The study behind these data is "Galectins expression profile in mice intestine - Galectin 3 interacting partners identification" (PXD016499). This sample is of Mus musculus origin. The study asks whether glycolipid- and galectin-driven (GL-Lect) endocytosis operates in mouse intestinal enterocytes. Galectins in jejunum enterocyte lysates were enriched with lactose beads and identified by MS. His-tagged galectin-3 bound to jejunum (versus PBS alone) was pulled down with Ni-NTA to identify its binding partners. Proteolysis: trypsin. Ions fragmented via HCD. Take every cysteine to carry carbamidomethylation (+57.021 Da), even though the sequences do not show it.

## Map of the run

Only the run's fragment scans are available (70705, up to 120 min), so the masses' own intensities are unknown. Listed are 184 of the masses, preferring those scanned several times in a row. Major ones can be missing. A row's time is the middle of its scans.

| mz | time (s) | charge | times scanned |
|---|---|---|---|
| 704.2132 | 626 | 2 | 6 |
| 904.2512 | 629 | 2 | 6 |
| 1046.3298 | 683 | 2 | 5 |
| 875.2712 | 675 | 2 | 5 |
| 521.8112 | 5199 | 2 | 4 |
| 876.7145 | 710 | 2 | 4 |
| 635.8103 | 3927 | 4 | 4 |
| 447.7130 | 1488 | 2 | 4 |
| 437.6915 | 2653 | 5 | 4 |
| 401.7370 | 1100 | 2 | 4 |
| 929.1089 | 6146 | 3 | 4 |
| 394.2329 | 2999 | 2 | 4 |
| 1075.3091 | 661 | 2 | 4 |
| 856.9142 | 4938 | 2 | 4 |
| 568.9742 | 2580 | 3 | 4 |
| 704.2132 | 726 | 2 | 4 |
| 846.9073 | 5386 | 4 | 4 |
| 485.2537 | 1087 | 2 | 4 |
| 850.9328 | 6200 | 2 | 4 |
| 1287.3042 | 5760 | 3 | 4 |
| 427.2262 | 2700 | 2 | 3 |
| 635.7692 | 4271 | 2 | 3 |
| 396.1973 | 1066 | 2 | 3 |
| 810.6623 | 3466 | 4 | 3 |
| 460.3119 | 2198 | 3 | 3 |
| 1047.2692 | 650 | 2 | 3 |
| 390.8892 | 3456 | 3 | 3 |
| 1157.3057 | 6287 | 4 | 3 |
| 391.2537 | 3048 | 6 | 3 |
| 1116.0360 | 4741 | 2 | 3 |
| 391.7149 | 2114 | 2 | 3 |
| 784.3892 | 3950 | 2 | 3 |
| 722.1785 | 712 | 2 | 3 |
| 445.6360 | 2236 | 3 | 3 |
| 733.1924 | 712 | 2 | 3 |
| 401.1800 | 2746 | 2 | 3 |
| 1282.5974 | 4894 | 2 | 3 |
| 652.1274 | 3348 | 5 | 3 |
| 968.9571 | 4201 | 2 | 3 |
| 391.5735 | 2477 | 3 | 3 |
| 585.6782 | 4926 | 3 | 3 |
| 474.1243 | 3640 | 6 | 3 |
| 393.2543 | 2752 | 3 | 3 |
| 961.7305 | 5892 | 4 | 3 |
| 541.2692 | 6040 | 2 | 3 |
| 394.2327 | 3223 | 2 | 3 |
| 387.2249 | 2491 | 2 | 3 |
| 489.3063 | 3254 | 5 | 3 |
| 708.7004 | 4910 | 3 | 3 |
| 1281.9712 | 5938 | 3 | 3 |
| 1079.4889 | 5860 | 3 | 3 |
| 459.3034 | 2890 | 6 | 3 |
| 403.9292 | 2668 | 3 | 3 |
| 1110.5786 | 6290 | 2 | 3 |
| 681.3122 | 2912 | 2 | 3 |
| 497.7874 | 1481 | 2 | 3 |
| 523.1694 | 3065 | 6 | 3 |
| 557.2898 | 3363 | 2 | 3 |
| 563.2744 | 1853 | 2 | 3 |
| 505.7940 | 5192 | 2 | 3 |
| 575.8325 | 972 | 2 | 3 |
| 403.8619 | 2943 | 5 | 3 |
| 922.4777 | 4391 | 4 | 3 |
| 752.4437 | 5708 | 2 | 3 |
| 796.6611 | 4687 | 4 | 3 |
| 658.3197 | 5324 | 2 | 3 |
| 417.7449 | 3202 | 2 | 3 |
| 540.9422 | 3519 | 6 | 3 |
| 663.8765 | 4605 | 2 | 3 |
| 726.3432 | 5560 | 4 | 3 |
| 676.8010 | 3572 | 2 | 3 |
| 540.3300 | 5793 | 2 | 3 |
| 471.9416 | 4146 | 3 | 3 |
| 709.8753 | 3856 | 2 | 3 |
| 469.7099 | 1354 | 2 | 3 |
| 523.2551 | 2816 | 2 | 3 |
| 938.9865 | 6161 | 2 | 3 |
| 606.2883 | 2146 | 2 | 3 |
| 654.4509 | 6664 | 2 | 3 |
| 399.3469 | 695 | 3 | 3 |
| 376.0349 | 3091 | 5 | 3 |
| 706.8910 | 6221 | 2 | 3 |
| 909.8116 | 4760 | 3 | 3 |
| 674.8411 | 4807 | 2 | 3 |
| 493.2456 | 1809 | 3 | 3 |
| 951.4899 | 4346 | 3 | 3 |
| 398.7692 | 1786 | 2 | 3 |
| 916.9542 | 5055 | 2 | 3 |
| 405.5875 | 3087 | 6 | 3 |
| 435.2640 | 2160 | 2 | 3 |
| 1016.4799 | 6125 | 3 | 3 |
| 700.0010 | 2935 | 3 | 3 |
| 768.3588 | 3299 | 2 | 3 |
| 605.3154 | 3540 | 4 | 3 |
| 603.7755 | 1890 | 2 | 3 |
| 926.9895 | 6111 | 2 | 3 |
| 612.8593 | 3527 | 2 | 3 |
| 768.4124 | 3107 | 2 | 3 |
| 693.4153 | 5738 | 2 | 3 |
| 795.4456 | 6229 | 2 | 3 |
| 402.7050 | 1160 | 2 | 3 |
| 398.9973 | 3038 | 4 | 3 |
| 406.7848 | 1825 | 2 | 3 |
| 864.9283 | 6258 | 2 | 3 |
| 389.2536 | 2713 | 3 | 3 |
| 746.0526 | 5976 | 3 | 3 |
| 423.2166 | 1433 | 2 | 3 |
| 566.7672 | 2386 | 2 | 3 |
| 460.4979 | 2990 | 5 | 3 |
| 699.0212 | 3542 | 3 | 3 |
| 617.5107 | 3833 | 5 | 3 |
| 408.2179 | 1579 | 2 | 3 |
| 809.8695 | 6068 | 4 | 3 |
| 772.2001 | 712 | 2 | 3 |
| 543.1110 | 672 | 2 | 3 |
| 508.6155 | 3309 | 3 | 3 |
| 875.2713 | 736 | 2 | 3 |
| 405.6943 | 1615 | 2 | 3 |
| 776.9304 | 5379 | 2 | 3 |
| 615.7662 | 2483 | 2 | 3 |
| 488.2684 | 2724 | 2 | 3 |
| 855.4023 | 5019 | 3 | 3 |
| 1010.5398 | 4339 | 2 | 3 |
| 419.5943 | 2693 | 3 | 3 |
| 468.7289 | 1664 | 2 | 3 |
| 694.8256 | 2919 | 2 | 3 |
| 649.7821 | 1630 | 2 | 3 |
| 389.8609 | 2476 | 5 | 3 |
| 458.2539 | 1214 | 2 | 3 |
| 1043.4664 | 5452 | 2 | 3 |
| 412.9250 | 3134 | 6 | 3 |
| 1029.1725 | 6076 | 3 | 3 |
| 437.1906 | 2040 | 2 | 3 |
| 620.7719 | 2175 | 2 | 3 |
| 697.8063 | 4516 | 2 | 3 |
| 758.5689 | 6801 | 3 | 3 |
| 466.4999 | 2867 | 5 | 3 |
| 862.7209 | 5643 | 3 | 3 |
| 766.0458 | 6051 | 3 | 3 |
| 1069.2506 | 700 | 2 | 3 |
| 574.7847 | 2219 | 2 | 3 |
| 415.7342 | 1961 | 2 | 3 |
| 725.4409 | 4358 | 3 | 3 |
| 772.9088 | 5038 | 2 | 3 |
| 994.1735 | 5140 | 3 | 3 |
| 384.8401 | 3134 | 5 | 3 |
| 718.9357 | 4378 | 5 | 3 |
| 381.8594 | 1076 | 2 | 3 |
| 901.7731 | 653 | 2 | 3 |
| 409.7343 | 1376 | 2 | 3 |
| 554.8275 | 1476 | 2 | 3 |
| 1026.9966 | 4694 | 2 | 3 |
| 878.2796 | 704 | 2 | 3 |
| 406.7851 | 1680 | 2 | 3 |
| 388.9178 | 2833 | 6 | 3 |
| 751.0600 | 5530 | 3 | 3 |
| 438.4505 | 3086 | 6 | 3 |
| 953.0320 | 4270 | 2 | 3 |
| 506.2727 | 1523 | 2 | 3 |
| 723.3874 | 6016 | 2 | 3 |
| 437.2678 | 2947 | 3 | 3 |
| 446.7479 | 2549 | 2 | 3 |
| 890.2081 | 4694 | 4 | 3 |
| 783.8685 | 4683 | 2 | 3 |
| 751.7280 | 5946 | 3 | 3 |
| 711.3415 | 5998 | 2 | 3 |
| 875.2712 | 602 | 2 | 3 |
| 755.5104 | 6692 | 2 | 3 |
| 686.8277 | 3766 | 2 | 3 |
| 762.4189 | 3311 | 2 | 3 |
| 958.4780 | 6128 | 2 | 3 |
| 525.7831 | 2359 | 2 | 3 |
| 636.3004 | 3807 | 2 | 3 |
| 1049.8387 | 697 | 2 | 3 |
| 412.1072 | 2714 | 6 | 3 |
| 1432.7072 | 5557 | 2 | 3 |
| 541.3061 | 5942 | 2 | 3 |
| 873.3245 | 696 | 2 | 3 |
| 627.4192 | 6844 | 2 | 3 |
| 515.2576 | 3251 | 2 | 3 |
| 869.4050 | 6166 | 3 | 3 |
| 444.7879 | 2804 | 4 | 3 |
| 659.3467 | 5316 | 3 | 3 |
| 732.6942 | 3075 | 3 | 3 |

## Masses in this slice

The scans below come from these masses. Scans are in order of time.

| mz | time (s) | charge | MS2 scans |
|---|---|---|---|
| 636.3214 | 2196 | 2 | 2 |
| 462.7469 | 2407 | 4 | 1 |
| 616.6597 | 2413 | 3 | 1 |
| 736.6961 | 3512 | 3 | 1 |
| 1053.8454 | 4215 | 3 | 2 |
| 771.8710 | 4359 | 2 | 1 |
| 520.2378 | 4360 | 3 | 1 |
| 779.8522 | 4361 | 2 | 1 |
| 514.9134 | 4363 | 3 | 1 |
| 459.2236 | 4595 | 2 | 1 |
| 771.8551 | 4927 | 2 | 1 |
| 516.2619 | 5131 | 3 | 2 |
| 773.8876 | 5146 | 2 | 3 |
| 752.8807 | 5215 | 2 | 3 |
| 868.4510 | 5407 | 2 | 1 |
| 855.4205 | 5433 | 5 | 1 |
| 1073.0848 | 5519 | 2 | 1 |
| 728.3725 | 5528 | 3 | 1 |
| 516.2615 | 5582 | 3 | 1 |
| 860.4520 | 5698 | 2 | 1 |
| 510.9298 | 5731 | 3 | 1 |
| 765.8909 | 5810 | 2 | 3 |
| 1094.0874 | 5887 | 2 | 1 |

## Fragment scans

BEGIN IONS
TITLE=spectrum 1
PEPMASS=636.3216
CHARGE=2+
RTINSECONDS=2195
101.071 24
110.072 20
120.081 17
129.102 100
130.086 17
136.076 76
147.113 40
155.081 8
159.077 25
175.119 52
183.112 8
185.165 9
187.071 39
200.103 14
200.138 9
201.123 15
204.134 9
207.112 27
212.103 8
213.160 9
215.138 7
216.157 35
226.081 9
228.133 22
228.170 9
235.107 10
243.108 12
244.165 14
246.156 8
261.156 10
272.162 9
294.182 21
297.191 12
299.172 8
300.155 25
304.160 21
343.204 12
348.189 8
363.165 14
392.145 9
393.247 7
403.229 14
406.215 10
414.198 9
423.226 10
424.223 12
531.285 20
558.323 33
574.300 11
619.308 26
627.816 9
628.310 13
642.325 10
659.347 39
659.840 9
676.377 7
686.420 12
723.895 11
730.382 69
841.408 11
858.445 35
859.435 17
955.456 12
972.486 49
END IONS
Peak labels: 175.119 -> y1 +R; 304.160 -> y2 +E; 403.229 -> y3 +V; 531.285 -> y4 +Q; 659.347 -> y5 +Q; 730.382 -> y6 +A; 858.445 -> y7 +Q; 972.486 -> y8 +N; 187.071 -> b2 +DA; 300.155 -> b3 +L; 414.198 -> b4 +N; 642.325 -> y5-NH3; 841.408 -> y7-NH3; 955.456 -> y8-NH3; 159.077 -> a2; 272.162 -> a3; 299.172 -> int(ALN); 101.071 -> immonium Q
Peptide candidates:
#1 DALNQAQQVER, almost certain
Looks chimeric with: YAQVKPDGTYVKPLSNK (3+, m/z 636.68): 147.113 -> y1; 235.107 -> b2; 261.156 -> y2; 348.189 -> y3; 363.165 -> b3; 558.323 -> y5; 686.420 -> y6; 859.435 -> b8

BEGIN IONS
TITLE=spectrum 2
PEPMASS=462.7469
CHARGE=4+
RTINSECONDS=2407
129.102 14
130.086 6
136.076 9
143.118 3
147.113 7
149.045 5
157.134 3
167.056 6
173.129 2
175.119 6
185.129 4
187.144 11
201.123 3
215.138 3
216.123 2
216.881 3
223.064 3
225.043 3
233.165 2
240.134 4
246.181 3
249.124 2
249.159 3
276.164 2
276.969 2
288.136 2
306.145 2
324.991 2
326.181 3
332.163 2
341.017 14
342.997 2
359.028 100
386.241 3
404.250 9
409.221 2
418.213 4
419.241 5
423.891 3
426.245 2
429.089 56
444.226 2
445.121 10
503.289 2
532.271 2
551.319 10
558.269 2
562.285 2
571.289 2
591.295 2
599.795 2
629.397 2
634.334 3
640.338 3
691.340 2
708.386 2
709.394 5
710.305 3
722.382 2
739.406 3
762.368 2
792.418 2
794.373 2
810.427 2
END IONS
Peak labels: 147.113 -> y1 +K; 246.181 -> y2 +V; 404.250 -> y4 +GT; 551.319 -> y5 +F; 276.164 -> y5²⁺; 722.382 -> y14²⁺; 599.795 -> b11²⁺; 129.102 -> y1-H2O; 130.086 -> y1-NH3; 386.241 -> y4-H2O; 240.134 -> b2-H2O; 444.226 -> b4-H2O; 558.269 -> b6-H2O
Peptide candidates:
#1 KEFGGGHIKDEVFGTVK, highly likely

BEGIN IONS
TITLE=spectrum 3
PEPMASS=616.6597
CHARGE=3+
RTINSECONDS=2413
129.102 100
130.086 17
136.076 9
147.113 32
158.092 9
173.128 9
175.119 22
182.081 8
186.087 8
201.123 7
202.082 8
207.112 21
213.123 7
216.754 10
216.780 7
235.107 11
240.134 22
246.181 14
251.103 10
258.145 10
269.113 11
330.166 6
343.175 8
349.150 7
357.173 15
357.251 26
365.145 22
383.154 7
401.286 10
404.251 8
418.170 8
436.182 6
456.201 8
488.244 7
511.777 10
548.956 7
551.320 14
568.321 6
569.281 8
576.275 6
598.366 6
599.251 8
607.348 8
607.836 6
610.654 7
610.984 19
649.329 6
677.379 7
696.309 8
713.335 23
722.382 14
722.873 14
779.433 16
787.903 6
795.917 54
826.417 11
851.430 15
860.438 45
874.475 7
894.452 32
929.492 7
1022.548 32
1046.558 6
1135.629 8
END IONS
The same neutral mass as scan 2, in a different charge state and at about the same time. Shared peaks include that scan's y1, y2, y4, y5 and y14²⁺.
Peak labels: 147.113 -> y1 +K; 246.181 -> y2 +V; 404.251 -> y4 +GT; 551.320 -> y5 +F; 779.433 -> y7 +EV; 894.452 -> y8 +D; 1022.548 -> y9 +K; 511.777 -> y9²⁺; 1135.629 -> y10 +I; 568.321 -> y10²⁺; 722.382 -> y14²⁺; 795.917 -> y15²⁺ +F; 860.438 -> y16²⁺ +E; 258.145 -> b2 +KE; 576.275 -> b6; 713.335 -> b7 +H; 357.173 -> b7²⁺; 826.417 -> b8 +I; 649.329 -> b12²⁺; 722.873 -> b13²⁺ +F; 851.430 -> b16²⁺ +GTV; 129.102 -> y1-H2O; 130.086 -> y1-NH3; 240.134 -> b2-H2O; 696.309 -> b7-NH3; 610.654 -> p-H2O³⁺; 610.984 -> p-NH3³⁺; 173.128 -> int(TV-CO); 201.123 -> int(TV)
Peptide candidates:
#1 KEFGGGHIKDEVFGTVK, almost certain

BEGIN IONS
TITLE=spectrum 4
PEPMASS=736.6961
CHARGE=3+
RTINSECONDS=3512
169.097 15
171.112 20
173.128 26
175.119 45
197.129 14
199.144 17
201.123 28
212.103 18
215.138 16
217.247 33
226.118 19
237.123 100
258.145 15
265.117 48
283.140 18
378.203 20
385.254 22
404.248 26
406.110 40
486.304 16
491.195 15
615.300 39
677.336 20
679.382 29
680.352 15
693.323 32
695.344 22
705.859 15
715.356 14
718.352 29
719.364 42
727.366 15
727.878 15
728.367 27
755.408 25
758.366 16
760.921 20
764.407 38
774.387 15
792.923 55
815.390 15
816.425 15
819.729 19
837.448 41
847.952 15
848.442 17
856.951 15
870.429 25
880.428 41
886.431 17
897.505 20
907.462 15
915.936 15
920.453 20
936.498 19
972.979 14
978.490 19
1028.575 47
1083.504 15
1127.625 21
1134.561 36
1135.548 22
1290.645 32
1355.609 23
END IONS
Peak labels: 693.323 -> y6; 920.453 -> y9 +GAV; 1083.504 -> y10 +Y; 1355.609 -> y14; 880.428 -> y18²⁺; 915.936 -> y19²⁺ +A; 265.117 -> b2 +TY; 378.203 -> b3 +L; 258.145 -> y5-H2O²⁺; 774.387 -> y7-H2O; 237.123 -> a2
Peptide candidates:
#1 TYLAPAHVGSGAYGAVCSAIDK, highly likely

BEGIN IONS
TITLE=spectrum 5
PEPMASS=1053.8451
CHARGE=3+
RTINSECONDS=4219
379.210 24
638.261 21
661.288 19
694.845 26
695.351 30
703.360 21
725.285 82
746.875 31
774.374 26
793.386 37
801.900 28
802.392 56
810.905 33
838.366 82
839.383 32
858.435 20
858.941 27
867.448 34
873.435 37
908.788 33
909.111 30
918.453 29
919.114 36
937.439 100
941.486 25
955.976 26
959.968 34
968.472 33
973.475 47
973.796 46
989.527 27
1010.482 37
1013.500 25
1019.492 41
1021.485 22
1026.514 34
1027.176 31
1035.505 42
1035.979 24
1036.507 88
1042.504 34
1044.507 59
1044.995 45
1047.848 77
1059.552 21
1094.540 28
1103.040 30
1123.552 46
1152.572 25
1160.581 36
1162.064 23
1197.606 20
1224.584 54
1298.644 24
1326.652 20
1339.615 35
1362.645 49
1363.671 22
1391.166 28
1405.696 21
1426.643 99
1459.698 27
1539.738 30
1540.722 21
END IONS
Peak labels: 638.261 -> y5; 725.285 -> y6 +S; 838.366 -> y7 +L; 937.439 -> y8 +V; 1036.507 -> y9 +V; 1123.552 -> y10 +S; 1224.584 -> y11 +T; 1339.615 -> y12 +D; 1426.643 -> y13 +S; 1539.738 -> y14 +I; 1197.606 -> y21²⁺; 1326.652 -> y23²⁺ +EE; 1391.166 -> y24²⁺ +E; 1459.698 -> y25²⁺ +H; 379.210 -> b3 +QIH; 1035.505 -> b8; 1405.696 -> b11 +ELQ; 703.360 -> b11²⁺; 746.875 -> b12²⁺ +S; 810.905 -> b13²⁺ +Q; 867.448 -> b14²⁺ +I; 968.472 -> b16²⁺ +SD; 661.288 -> y6-CH4SO; 774.374 -> y7-CH4SO; 1019.492 -> y9-NH3; 1059.552 -> y10-CH4SO; 1362.645 -> y13-CH4SO; 694.845 -> b11-NH3²⁺; 801.900 -> b13-H2O²⁺; 802.392 -> b13-NH3²⁺; 858.435 -> b14-H2O²⁺; 858.941 -> b14-NH3²⁺; 959.968 -> b16-NH3²⁺; 1010.482 -> b17-NH3²⁺; 1103.040 -> b19-H2O²⁺; 1152.572 -> b20-H2O²⁺; 1047.848 -> p-H2O³⁺; 695.351 -> b11-NH3²⁺ 13C
Peptide candidates:
#1 QIHEEEIRELQSQISDTSVVLSM(ox)DNSR, almost certain

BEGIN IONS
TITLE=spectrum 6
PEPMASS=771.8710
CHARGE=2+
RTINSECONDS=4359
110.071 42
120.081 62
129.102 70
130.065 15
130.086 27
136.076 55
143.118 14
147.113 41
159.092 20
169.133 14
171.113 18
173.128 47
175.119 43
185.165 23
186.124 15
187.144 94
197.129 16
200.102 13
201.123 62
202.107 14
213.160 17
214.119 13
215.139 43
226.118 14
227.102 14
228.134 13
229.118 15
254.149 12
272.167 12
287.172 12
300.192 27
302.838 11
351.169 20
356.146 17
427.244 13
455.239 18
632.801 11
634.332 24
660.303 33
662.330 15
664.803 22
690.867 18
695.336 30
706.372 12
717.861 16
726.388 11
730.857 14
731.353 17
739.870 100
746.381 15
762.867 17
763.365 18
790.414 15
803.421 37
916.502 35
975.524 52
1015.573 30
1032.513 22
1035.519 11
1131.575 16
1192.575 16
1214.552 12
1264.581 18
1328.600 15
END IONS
Peak labels: 147.113 -> y1 +K; 351.169 -> y3 +GM(ox); 706.372 -> y6 +IIE; 1214.552 -> y10; 1328.600 -> y11 +N; 664.803 -> y11²⁺; 215.139 -> b2 +TL; 1192.575 -> b10; 129.102 -> y1-H2O; 130.086 -> y1-NH3; 287.172 -> y3-CH4SO; 632.801 -> y11-CH4SO²⁺; 197.129 -> b2-H2O; 187.144 -> a2; 739.870 -> p-CH4SO²⁺; 762.867 -> p-H2O²⁺; 763.365 -> p-NH3²⁺
Peptide candidates:
#1 TLNDELEIIEGM(ox)K with a sodium ion in place of a proton (+21.982 Da) (unlocalised), about even

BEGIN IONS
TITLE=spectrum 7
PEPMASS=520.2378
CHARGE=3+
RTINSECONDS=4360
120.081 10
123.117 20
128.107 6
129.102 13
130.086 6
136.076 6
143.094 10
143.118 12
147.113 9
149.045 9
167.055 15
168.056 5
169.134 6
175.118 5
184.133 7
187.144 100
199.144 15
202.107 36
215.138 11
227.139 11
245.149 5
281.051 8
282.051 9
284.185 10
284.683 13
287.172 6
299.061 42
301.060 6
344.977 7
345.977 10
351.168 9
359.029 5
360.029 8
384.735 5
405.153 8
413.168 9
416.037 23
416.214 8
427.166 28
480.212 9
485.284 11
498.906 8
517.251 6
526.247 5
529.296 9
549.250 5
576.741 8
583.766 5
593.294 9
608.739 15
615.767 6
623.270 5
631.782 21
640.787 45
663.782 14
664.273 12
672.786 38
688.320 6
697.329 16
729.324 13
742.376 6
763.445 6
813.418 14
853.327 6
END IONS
Peak labels: 147.113 -> y1 +K; 351.168 -> y3 +GM(ox); 480.212 -> y4 +E; 593.294 -> y5 +I; 615.767 -> y10²⁺; 672.786 -> y11²⁺ +N; 729.324 -> y12²⁺ +L; 215.138 -> b2 +TL; 853.327 -> b7; 129.102 -> y1-H2O; 130.086 -> y1-NH3; 287.172 -> y3-CH4SO; 416.214 -> y4-CH4SO; 529.296 -> y5-CH4SO; 583.766 -> y10-CH4SO²⁺; 640.787 -> y11-CH4SO²⁺; 663.782 -> y11-H2O²⁺; 664.273 -> y11-NH3²⁺; 697.329 -> y12-CH4SO²⁺; 187.144 -> a2; 498.906 -> p-CH4SO³⁺
Peptide candidates:
#1 TLNDELEIIEGM(ox)K with a calcium ion in place of two protons (+37.947 Da); the site is not settled, highly likely

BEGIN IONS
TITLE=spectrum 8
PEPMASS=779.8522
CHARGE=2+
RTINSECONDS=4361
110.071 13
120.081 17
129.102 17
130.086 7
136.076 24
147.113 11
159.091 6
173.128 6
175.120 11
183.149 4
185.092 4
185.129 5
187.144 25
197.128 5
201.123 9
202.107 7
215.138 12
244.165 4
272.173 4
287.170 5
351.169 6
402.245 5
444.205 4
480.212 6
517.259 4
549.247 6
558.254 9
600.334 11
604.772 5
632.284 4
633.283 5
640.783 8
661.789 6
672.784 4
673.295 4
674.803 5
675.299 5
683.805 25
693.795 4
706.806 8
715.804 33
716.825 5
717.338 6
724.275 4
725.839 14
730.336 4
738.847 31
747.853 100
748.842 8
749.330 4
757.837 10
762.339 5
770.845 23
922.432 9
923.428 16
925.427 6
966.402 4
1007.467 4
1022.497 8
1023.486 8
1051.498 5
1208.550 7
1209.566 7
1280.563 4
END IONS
Same neutral mass as scan 7, in a different charge state and at about the same time. A modification may sit on another residue here, which would move the fragments between the two sites. Shared peaks include that scan's b2, y1, y3, y4 and y11²⁺.
Peak labels: 147.113 -> y1 +K; 351.169 -> y3 +GM(ox); 480.212 -> y4 +E; 558.254 -> y9²⁺; 672.784 -> y11²⁺ +ND; 215.138 -> b2 +TL; 444.205 -> b4 +ND; 724.275 -> b6 +E(ca)L; 966.402 -> b8 +EI; 1208.550 -> b10 +IE; 129.102 -> y1-H2O; 130.086 -> y1-NH3; 287.170 -> y3-CH4SO; 1051.498 -> y9-CH4SO; 549.247 -> y9-H2O²⁺; 1280.563 -> y11-CH4SO; 640.783 -> y11-CH4SO²⁺; 197.128 -> b2-H2O; 187.144 -> a2; 747.853 -> p-CH4SO²⁺; 770.845 -> p-H2O²⁺
Peptide candidates:
#1 TLNDELEIIEGM(ox)K with a calcium ion in place of two protons (+37.947 Da) (unlocalised), highly likely

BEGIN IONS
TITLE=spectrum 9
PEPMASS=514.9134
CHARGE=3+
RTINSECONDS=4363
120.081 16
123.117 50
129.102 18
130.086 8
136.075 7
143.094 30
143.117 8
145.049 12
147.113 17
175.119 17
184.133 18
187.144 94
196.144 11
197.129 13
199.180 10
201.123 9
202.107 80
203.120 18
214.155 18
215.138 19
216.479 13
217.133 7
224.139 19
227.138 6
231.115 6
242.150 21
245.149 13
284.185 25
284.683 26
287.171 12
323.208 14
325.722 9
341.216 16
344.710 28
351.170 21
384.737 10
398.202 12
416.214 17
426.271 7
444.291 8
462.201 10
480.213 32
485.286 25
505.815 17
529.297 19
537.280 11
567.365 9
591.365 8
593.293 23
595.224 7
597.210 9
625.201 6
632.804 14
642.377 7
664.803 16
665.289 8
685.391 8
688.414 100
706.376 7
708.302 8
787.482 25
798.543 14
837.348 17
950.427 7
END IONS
Against scan 8, this peptide measures about 15.97 Da lighter. Recurring here: that scan's b2, y1, y3 and y4. Shifted by that mass, divided by the ion's charge: that scan's b8 to 950.427, y11²⁺ to 664.803.
Peak labels: 147.113 -> y1 +K; 351.170 -> y3 +GM(ox); 480.213 -> y4 +E; 593.293 -> y5 +I; 706.376 -> y6 +I; 664.803 -> y11²⁺; 215.138 -> b2 +TL; 595.224 -> b5 +ND(na)E; 837.348 -> b7 +LE; 950.427 -> b8 +I; 129.102 -> y1-H2O; 130.086 -> y1-NH3; 287.171 -> y3-CH4SO; 416.214 -> y4-CH4SO; 462.201 -> y4-H2O; 529.297 -> y5-CH4SO; 642.377 -> y6-CH4SO; 632.804 -> y11-CH4SO²⁺; 197.129 -> b2-H2O; 187.144 -> a2
Peptide candidates:
#1 TLNDELEIIEGM(ox)K plus a sodium ion in place of a proton (+21.982 Da), site not determined, highly likely

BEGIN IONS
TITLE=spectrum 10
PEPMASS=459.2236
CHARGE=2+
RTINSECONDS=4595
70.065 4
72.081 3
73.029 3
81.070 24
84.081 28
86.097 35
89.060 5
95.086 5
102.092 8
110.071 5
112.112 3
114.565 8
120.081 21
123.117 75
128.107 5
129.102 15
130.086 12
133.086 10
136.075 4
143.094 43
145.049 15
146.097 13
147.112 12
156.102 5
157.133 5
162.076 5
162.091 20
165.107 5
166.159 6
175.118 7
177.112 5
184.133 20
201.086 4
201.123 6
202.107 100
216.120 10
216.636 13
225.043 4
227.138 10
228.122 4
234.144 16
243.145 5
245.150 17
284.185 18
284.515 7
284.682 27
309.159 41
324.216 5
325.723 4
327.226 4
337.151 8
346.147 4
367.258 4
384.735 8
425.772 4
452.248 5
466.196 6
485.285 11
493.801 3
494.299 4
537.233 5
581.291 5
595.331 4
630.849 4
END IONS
Peak labels: 147.112 -> y1 +K; 234.144 -> y2 +S; 452.248 -> y4 +AF; 581.291 -> y5 +E; 337.151 -> b2 +(+26)-FY; 466.196 -> b3 +E; 537.233 -> b4 +A; 129.102 -> y1-H2O; 130.086 -> y1-NH3; 146.097 -> a1; 309.159 -> a2; 84.081 -> immonium K-NH3; 120.081 -> immonium F; 136.075 -> immonium Y
Peptide candidates:
#1 (+26)-FYEAFSK, more likely than not

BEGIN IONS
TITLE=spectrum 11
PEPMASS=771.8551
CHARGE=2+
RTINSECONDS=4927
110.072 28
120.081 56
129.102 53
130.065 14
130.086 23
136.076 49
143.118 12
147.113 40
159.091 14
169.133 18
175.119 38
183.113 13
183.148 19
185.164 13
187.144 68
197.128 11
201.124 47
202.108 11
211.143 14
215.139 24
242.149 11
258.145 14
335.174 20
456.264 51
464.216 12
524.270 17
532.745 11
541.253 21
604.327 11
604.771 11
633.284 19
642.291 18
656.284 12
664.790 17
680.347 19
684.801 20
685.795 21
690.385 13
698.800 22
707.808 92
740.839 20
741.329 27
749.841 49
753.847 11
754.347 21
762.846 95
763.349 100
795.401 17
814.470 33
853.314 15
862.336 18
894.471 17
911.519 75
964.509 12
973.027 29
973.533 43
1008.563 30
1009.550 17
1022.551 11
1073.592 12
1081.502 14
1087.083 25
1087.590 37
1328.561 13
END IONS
Peak labels: 147.113 -> y1 +K; 335.174 -> y3 +GM; 464.216 -> y4 +E; 690.385 -> y6 +II; 1328.561 -> y11; 664.790 -> y11²⁺; 215.139 -> b2 +TL; 129.102 -> y1-H2O; 130.086 -> y1-NH3; 541.253 -> y9-H2O²⁺; 197.128 -> b2-H2O; 187.144 -> a2; 762.846 -> p-H2O²⁺; 763.349 -> p-NH3²⁺
Peptide candidates:
#1 TLNDELEIIEGMK and a calcium ion in place of two protons (+37.947 Da), position not fixed by the fragments, about even

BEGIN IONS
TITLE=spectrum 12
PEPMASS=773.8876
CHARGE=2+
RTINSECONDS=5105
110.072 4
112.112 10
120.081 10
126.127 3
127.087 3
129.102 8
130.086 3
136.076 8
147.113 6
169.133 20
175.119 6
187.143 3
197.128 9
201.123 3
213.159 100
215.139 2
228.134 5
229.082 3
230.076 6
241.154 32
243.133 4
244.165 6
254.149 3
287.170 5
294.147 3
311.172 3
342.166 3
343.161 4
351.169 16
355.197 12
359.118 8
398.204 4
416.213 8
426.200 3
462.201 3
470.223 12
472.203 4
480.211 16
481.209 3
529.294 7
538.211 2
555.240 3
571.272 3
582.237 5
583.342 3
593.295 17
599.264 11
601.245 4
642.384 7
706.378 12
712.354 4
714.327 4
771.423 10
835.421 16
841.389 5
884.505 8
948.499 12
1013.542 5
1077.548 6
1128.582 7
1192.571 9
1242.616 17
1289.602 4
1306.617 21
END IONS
Relative to scan 9, this peptide measures about 4.04 Da heavier. Recurring here: that scan's y1, y3, y4, y5 and y6. Shifted by that mass: scan 9's b5 to 599.264, b7 to 841.389.
Peak labels: 147.113 -> y1 +K; 294.147 -> y2 +M(ox); 351.169 -> y3 +G; 480.211 -> y4 +E; 593.295 -> y5 +I; 706.378 -> y6 +I; 835.421 -> y7 +E; 948.499 -> y8 +L; 1077.548 -> y9 +E; 1192.571 -> y10 +D; 1306.617 -> y11 +N; 241.154 -> b2 +(+26)-TL; 355.197 -> b3 +N; 470.223 -> b4 +D; 599.264 -> b5 +E; 712.354 -> b6 +L; 841.389 -> b7 +E; 129.102 -> y1-H2O; 130.086 -> y1-NH3; 287.170 -> y3-CH4SO; 416.213 -> y4-CH4SO; 462.201 -> y4-H2O; 529.294 -> y5-CH4SO; 642.384 -> y6-CH4SO; 771.423 -> y7-CH4SO; 884.505 -> y8-CH4SO; 1013.542 -> y9-CH4SO; 1128.582 -> y10-CH4SO; 1242.616 -> y11-CH4SO; 582.237 -> b5-NH3; 213.159 -> a2; 571.272 -> a5; 215.139 -> int(EL-CO); 228.134 -> int(LN); 230.076 -> int(ND); 243.133 -> int(EL); 343.161 -> int(LND); 359.118 -> int(NDE); 472.203 -> int(LNDE)
Peptide candidates:
#1 (+26)-TLNDELEIIEGM(ox)K, more likely than not

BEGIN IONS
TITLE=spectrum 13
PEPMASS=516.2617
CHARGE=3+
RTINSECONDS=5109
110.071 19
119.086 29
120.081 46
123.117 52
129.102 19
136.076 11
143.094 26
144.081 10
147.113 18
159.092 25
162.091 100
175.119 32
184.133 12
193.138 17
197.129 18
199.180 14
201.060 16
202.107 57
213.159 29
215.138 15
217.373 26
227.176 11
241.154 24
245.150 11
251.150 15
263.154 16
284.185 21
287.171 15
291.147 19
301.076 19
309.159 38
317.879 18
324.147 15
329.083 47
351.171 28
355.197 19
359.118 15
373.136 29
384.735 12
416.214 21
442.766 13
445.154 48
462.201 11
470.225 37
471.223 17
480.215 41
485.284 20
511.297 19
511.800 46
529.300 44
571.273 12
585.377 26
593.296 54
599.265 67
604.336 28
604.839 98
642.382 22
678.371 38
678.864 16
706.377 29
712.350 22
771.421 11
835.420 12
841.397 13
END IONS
Against scan 9, this peptide measures about 4.04 Da heavier. Shared peaks include scan 9's y1, y3, y4, y5 and y6. Moved by the same mass: that scan's b5 to 599.265, b7 to 841.397.
Peak labels: 147.113 -> y1 +K; 351.171 -> y3 +GM(ox); 480.215 -> y4 +E; 593.296 -> y5 +I; 706.377 -> y6 +I; 835.420 -> y7 +E; 241.154 -> b2 +(+26)-TL; 355.197 -> b3 +N; 470.225 -> b4 +D; 599.265 -> b5 +E; 712.350 -> b6 +L; 841.397 -> b7 +E; 129.102 -> y1-H2O; 287.171 -> y3-CH4SO; 416.214 -> y4-CH4SO; 462.201 -> y4-H2O; 529.300 -> y5-CH4SO; 642.382 -> y6-CH4SO; 771.421 -> y7-CH4SO; 213.159 -> a2; 571.273 -> a5; 359.118 -> int(NDE)
Peptide candidates:
#1 (+26)-TLNDELEIIEGM(ox)K, highly likely

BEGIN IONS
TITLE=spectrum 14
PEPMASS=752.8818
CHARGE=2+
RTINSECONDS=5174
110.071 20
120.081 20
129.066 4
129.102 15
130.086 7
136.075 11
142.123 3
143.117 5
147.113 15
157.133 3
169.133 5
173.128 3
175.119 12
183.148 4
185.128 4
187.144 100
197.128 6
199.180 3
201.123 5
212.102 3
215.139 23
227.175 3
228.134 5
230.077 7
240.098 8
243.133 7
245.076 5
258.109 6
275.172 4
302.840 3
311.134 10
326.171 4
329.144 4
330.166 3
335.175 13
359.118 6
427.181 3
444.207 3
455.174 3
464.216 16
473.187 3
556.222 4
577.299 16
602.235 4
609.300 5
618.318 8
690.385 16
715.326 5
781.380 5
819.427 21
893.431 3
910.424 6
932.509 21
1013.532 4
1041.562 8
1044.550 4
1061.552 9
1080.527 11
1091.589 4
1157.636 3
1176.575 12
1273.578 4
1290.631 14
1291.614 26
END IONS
Relative to scan 8, the neutral mass is about 53.94 Da lighter. The peaks in common include scan 8's b2, b4 and y1.
Peak labels: 147.113 -> y1 +K; 335.175 -> y3 +GM; 464.216 -> y4 +E; 577.299 -> y5 +I; 690.385 -> y6 +I; 819.427 -> y7 +E; 932.509 -> y8 +L; 1061.552 -> y9 +E; 1176.575 -> y10 +D; 1290.631 -> y11 +N; 215.139 -> b2 +TL; 444.207 -> b4 +ND; 129.102 -> y1-H2O; 130.086 -> y1-NH3; 197.128 -> b2-H2O; 427.181 -> b4-NH3; 556.222 -> b5-NH3; 187.144 -> a2; 199.180 -> int(II-CO); 227.175 -> int(II); 228.134 -> int(LN); 230.077 -> int(ND); 243.133 -> int(EL); 245.076 -> int(DE); 359.118 -> int(NDE)
Peptide candidates:
#1 TLNDELEIIEGMK, almost certain

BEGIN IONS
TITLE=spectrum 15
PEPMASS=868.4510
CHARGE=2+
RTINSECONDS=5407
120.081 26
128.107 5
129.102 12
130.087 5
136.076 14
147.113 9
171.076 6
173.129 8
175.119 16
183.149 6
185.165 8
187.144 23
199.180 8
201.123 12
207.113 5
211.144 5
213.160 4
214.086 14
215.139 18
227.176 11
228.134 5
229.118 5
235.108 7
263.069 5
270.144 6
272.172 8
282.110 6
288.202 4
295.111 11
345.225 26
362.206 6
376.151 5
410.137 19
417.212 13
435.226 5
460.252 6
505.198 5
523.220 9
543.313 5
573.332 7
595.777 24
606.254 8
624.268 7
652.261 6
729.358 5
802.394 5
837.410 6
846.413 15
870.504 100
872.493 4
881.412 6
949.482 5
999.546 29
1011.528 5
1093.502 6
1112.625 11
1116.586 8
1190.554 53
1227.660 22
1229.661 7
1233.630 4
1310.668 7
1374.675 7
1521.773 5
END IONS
Peak labels: 175.119 -> y1 +R; 288.202 -> y2 +I; 345.225 -> y3 +G; 460.252 -> y4 +D; 573.332 -> y5 +I; 870.504 -> y8 +PTV; 999.546 -> y9 +E; 1112.625 -> y10 +L; 1227.660 -> y11 +D; 1374.675 -> y12 +M(ox); 1521.773 -> y13 +F; 215.139 -> b2 +TL; 362.206 -> b3 +F; 624.268 -> b5 +M(ox)D; 606.254 -> b5-H2O; 802.394 -> b7-CH4SO; 187.144 -> a2; 173.129 -> int(TV-CO); 185.165 -> int(VI-CO); 201.123 -> int(TV); 213.160 -> int(VI); 229.118 -> int(DL); 263.069 -> int(M(ox)D); 295.111 -> int(FM(ox)); 376.151 -> int(M(ox)DL); 410.137 -> int(FM(ox)D); 505.198 -> int(M(ox)DLE); 523.220 -> int(LFM(ox)D); 120.081 -> immonium F
Peptide candidates:
#1 TLFM(ox)DLEPTVIDGIR, almost certain

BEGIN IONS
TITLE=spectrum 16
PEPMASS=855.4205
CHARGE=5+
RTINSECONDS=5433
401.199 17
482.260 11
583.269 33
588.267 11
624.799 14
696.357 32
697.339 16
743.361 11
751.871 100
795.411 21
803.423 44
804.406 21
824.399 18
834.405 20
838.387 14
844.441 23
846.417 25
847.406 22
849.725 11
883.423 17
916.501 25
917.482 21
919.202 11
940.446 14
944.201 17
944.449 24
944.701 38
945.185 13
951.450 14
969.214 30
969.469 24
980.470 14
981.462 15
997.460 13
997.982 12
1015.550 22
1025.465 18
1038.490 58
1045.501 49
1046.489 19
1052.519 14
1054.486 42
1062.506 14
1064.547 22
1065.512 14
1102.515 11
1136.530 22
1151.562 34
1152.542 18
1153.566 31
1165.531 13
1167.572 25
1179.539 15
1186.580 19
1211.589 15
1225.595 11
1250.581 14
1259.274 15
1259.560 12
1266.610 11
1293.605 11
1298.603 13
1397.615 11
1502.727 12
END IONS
Peak labels: 951.450 -> y8; 1064.547 -> y9 +L; 1211.589 -> y10 +F; 1502.727 -> y13 +PGH; 751.871 -> y13²⁺; 1045.501 -> y18²⁺; 697.339 -> y18³⁺; 1102.515 -> y19²⁺ +N; 1062.506 -> y27³⁺; 401.199 -> b4; 743.361 -> y13-NH3²⁺; 482.260 -> b5-H2O; 588.267 -> int(PEVFD)
Peptide candidates:
#1 GTELVTSLTSVLHDDKEFPNPEVFDPGHFLDENGNFKK, about even

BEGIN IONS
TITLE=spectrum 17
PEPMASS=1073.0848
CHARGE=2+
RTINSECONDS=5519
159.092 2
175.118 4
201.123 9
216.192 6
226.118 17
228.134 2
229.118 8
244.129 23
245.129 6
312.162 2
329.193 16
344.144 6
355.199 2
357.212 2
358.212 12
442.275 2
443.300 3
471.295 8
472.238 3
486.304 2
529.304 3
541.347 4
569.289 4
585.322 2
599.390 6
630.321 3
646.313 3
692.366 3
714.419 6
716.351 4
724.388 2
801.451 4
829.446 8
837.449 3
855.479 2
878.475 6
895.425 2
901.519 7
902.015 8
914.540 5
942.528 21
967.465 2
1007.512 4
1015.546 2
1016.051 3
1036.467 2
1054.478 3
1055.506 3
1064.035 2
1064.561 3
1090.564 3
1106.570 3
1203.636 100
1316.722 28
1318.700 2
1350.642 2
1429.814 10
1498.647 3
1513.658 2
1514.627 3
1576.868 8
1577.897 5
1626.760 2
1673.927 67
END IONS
Peak labels: 175.118 -> y1 +R; 329.193 -> y3 +PG; 442.275 -> y4 +I; 529.304 -> y5 +S; 692.366 -> y6 +Y; 878.475 -> y8 +SV; 1007.512 -> y9 +E; 1106.570 -> y10 +V; 1203.636 -> y11 +P; 1316.722 -> y12 +L; 1429.814 -> y13 +L; 1576.868 -> y14 +F; 1673.927 -> y15 +P; 901.519 -> y16²⁺ +K; 229.118 -> b2 +DL; 344.144 -> b3 +D; 472.238 -> b4 +K; 569.289 -> b5 +P; 716.351 -> b6 +F; 829.446 -> b7 +L; 942.528 -> b8 +L; 312.162 -> y3-NH3; 201.123 -> a2; 801.451 -> a7; 1064.561 -> p-NH3²⁺; 244.129 -> int(DK); 245.129 -> int(PF); 355.199 -> int(SIPG); 357.212 -> int(LDK); 358.212 -> int(PFL); 471.295 -> int(PFLL); 486.304 -> int(KPFL); 902.015 -> y16²⁺ 13C
Peptide candidates:
#1 DLDKPFLLPVESVYSIPGR, almost certain

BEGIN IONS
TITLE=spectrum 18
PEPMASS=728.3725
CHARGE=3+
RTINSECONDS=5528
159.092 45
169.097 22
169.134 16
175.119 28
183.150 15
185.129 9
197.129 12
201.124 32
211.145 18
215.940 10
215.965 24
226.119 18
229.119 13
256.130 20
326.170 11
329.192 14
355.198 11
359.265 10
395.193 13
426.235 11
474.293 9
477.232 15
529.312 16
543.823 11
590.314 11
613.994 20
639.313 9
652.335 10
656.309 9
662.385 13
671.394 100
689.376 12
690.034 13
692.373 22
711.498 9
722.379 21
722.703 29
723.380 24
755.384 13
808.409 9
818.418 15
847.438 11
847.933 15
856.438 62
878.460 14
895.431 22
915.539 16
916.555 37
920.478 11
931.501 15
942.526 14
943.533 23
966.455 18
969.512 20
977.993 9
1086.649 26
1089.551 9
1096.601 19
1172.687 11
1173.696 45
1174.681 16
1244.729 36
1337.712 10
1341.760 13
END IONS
Against scan 17, the neutral mass is about 37.94 Da heavier. Shared peaks include that scan's b2, b8, y1, y3, y5, y6 and y8. Moved by the same mass, divided by the ion's charge: scan 17's y16²⁺ to 920.478.
Peak labels: 175.119 -> y1 +R; 329.192 -> y3 +PG; 529.312 -> y5 +SI; 692.373 -> y6 +Y; 878.460 -> y8 +SV; 856.438 -> y15²⁺; 920.478 -> y16²⁺ +K; 613.994 -> y16³⁺; 977.993 -> y17²⁺ +D; 652.335 -> y17³⁺; 690.034 -> y18³⁺ +L; 229.119 -> b2 +DL; 942.526 -> b8; 847.438 -> y15-H2O²⁺; 847.933 -> y15-NH3²⁺; 201.124 -> a2; 722.379 -> p-H2O³⁺; 722.703 -> p-NH3³⁺; 355.198 -> int(SIPG)
Peptide candidates:
#1 DLDKPFLLPVESVYSIPGR with a calcium ion in place of two protons (+37.947 Da) (unlocalised), highly likely

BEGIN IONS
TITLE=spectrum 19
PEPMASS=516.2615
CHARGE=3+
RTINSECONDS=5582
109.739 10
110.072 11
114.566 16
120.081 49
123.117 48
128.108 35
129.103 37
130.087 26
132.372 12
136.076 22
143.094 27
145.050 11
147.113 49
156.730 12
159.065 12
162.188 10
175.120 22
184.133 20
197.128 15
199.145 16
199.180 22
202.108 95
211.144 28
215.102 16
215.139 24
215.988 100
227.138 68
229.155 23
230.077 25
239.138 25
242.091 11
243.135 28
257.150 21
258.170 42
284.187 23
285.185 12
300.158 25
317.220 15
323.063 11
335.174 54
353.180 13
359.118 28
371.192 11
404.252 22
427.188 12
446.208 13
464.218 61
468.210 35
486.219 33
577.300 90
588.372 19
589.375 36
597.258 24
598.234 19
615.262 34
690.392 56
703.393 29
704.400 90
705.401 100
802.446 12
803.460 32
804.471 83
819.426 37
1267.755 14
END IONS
Relative to scan 14, the neutral mass is about 42.01 Da heavier. Shared peaks include that scan's y1, y3, y4, y5, y6 and y7. Moved by the same mass: scan 14's b2 to 257.150, b4 to 486.219.
Peak labels: 147.113 -> y1 +K; 335.174 -> y3 +GM; 464.218 -> y4 +E; 577.300 -> y5 +I; 690.392 -> y6 +I; 819.426 -> y7 +E; 257.150 -> b2 +(ac)-TL; 371.192 -> b3 +N; 486.219 -> b4 +D; 615.262 -> b5 +E; 129.103 -> y1-H2O; 130.087 -> y1-NH3; 446.208 -> y4-H2O; 239.138 -> b2-H2O; 353.180 -> b3-H2O; 468.210 -> b4-H2O; 597.258 -> b5-H2O; 598.234 -> b5-NH3; 229.155 -> a2; 300.158 -> int(IEG); 359.118 -> int(NDE)
Peptide candidates:
#1 (ac)-TLNDELEIIEGMK, more likely than not

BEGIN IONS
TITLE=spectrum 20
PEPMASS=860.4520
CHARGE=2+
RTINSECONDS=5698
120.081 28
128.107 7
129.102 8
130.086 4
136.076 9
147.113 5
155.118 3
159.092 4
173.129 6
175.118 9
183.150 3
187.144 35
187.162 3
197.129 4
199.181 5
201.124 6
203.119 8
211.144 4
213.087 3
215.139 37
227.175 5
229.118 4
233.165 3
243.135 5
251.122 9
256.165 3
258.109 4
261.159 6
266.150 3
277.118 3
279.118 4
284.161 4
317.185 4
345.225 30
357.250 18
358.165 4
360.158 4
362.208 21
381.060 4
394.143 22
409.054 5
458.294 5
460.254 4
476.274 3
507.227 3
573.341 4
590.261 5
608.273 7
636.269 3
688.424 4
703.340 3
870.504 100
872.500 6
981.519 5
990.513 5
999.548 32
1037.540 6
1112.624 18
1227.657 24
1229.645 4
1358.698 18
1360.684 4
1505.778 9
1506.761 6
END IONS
Relative to scan 15, this peptide measures about 16.00 Da lighter. The peaks in common include that scan's y1, y3, y4, y5, y8, y9, y10 and y11. Shifted by that mass: scan 15's b5 to 608.273, y12 to 1358.698, y13 to 1505.778.
Peak labels: 175.118 -> y1 +R; 345.225 -> y3 +GI; 460.254 -> y4 +D; 573.341 -> y5 +I; 870.504 -> y8 +PTV; 999.548 -> y9 +E; 1112.624 -> y10 +L; 1227.657 -> y11 +D; 1358.698 -> y12 +M; 1505.778 -> y13 +F; 215.139 -> b2 +TL; 362.208 -> b3 +F; 608.273 -> b5 +MD; 197.129 -> b2-H2O; 590.261 -> b5-H2O; 703.340 -> b6-H2O; 187.144 -> a2; 173.129 -> int(TV-CO); 201.124 -> int(TV); 229.118 -> int(DL); 233.165 -> int(LF-CO); 243.135 -> int(LE); 251.122 -> int(FM-CO); 261.159 -> int(LF); 279.118 -> int(FM); 360.158 -> int(MDL); 394.143 -> int(FMD); 507.227 -> int(LFMD); 120.081 -> immonium F
Peptide candidates:
#1 TLFMDLEPTVIDGIR, almost certain

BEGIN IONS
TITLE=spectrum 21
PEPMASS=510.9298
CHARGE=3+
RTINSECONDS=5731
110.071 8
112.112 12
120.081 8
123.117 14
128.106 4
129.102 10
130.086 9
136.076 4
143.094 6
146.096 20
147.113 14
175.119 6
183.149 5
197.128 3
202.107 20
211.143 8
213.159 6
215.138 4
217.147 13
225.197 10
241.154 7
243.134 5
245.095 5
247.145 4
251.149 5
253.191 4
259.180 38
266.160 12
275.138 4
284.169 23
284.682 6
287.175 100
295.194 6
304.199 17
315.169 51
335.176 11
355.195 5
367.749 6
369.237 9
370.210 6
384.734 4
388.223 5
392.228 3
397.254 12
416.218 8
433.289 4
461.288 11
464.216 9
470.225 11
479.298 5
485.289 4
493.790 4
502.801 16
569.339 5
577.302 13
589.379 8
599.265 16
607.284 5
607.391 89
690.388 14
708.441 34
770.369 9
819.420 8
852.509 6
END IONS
Compared with scan 13, this peptide measures about 16.00 Da lighter. Shared peaks include scan 13's b2, b3, b4, b5 and y1. Moved by the same mass: that scan's y3 to 335.176, y4 to 464.216, y5 to 577.302, y6 to 690.388, y7 to 819.420.
Peak labels: 147.113 -> y1 +K; 335.176 -> y3 +GM; 464.216 -> y4 +E; 577.302 -> y5 +I; 690.388 -> y6 +I; 819.420 -> y7 +E; 241.154 -> b2 +(+26)-TL; 355.195 -> b3 +N; 470.225 -> b4 +D; 599.265 -> b5 +E; 129.102 -> y1-H2O; 130.086 -> y1-NH3; 213.159 -> a2
Peptide candidates:
#1 (+26)-TLNDELEIIEGMK, highly likely

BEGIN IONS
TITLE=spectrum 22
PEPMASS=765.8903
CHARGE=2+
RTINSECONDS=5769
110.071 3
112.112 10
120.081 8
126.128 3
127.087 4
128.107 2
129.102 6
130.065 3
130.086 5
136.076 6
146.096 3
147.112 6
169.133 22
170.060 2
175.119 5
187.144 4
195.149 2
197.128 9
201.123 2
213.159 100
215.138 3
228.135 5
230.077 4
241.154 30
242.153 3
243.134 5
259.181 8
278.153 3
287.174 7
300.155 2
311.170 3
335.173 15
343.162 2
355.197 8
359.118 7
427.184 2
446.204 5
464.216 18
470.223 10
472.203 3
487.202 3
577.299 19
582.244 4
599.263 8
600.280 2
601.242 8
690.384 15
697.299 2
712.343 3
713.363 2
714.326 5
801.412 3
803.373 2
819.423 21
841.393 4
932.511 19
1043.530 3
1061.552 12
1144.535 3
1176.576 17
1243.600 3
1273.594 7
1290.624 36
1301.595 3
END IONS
The same neutral mass as scan 21, at another charge. The peaks in common include that scan's b4, b5, y1, y3, y4, y5, y6 and y7.
Peak labels: 147.112 -> y1 +K; 278.153 -> y2 +M; 335.173 -> y3 +G; 464.216 -> y4 +E; 577.299 -> y5 +I; 690.384 -> y6 +I; 819.423 -> y7 +E; 932.511 -> y8 +L; 1061.552 -> y9 +E; 1176.576 -> y10 +D; 1290.624 -> y11 +N; 241.154 -> b2 +(+26)-TL; 355.197 -> b3 +N; 470.223 -> b4 +D; 599.263 -> b5 +E; 712.343 -> b6 +L; 841.393 -> b7 +E; 129.102 -> y1-H2O; 130.086 -> y1-NH3; 446.204 -> y4-H2O; 801.412 -> y7-H2O; 1273.594 -> y11-NH3; 582.244 -> b5-NH3; 213.159 -> a2; 215.138 -> int(EL-CO); 228.135 -> int(LN); 230.077 -> int(ND); 243.134 -> int(EL); 300.155 -> int(IEG); 343.162 -> int(LND); 359.118 -> int(NDE); 472.203 -> int(LNDE); 487.202 -> int(DELE)
Peptide candidates:
#1 (+26)-TLNDELEIIEGMK, about even

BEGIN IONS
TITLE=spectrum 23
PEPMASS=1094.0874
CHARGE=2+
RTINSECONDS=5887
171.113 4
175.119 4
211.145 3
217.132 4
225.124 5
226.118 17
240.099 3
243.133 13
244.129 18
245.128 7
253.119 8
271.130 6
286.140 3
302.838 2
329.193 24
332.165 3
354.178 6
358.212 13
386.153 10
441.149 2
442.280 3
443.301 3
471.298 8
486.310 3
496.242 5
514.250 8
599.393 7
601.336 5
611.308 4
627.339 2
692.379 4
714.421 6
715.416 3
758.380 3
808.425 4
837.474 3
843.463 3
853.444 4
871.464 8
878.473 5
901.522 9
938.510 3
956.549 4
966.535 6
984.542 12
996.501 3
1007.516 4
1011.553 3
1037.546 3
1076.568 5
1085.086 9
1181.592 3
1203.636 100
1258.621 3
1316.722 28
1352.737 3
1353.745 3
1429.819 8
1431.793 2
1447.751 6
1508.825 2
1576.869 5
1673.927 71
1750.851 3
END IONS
Relative to scan 17, this peptide measures about 42.01 Da heavier. Shared peaks include that scan's y8, y9, y11, y12, y13, y14, y15 and y16²⁺. Shifted by that mass: scan 17's b2 to 271.130, b3 to 386.153, b4 to 514.250, b5 to 611.308, b7 to 871.464.
Peak labels: 175.119 -> y1 +R; 329.193 -> y3 +PG; 442.280 -> y4 +I; 692.379 -> y6 +YS; 878.473 -> y8 +SV; 1007.516 -> y9 +E; 1203.636 -> y11 +PV; 1316.722 -> y12 +L; 1429.819 -> y13 +L; 715.416 -> y13²⁺; 1576.869 -> y14 +F; 1673.927 -> y15 +P; 837.474 -> y15²⁺; 901.522 -> y16²⁺ +K; 271.130 -> b2 +(ac)-DL; 386.153 -> b3 +D; 514.250 -> b4 +K; 611.308 -> b5 +P; 758.380 -> b6 +F; 871.464 -> b7 +L; 984.542 -> b8 +L; 253.119 -> b2-H2O; 496.242 -> b4-H2O; 853.444 -> b7-H2O; 966.535 -> b8-H2O; 243.133 -> a2; 843.463 -> a7; 956.549 -> a8; 1085.086 -> p-H2O²⁺; 211.145 -> int(LP); 217.132 -> int(PF-CO); 244.129 -> int(DK); 245.128 -> int(PF); 358.212 -> int(PFL); 471.298 -> int(PFLL); 486.310 -> int(KPFL)
Peptide candidates:
#1 (ac)-DLDKPFLLPVESVYSIPGR, more likely than not

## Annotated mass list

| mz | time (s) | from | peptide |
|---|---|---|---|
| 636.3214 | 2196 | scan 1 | DALNQAQQVER |
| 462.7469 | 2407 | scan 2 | KEFGGGHIKDEVFGTVK |
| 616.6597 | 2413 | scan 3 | KEFGGGHIKDEVFGTVK |
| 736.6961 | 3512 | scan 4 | TYLAPAHVGSGAYGAVCSAIDK |
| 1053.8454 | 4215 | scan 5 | QIHEEEIRELQSQISDTSVVLSM(ox)DNSR |
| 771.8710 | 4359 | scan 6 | TLNDELEIIEGM(ox)K with a sodium ion in place of a proton (+21.982 Da) (unlocalised) (only a guess) |
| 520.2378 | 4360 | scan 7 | TLNDELEIIEGM(ox)K and a calcium ion in place of two protons (+37.947 Da), position not fixed by the fragments |
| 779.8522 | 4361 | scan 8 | TLNDELEIIEGM(ox)K plus a calcium ion in place of two protons (+37.947 Da), site not determined |
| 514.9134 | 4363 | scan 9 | TLNDELEIIEGM(ox)K, carrying a sodium ion in place of a proton (+21.982 Da) at an undetermined site |
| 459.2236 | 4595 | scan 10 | (+26)-FYEAFSK (uncertain) |
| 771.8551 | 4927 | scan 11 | TLNDELEIIEGMK + a calcium ion in place of two protons (+37.947 Da) (site open) (only a guess) |
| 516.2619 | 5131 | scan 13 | (+26)-TLNDELEIIEGM(ox)K |
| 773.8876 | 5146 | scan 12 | (+26)-TLNDELEIIEGM(ox)K (uncertain) |
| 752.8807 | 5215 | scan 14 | TLNDELEIIEGMK |
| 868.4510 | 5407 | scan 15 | TLFM(ox)DLEPTVIDGIR |
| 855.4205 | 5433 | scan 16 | GTELVTSLTSVLHDDKEFPNPEVFDPGHFLDENGNFKK (uncertain) |
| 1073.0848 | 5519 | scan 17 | DLDKPFLLPVESVYSIPGR |
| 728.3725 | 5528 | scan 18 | DLDKPFLLPVESVYSIPGR, carrying a calcium ion in place of two protons (+37.947 Da) at an undetermined site |
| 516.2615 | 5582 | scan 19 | (ac)-TLNDELEIIEGMK (uncertain) |
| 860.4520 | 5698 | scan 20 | TLFMDLEPTVIDGIR |
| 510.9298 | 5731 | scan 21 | (+26)-TLNDELEIIEGMK |
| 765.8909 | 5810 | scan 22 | (+26)-TLNDELEIIEGMK (uncertain) |
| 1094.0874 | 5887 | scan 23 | (ac)-DLDKPFLLPVESVYSIPGR (uncertain) |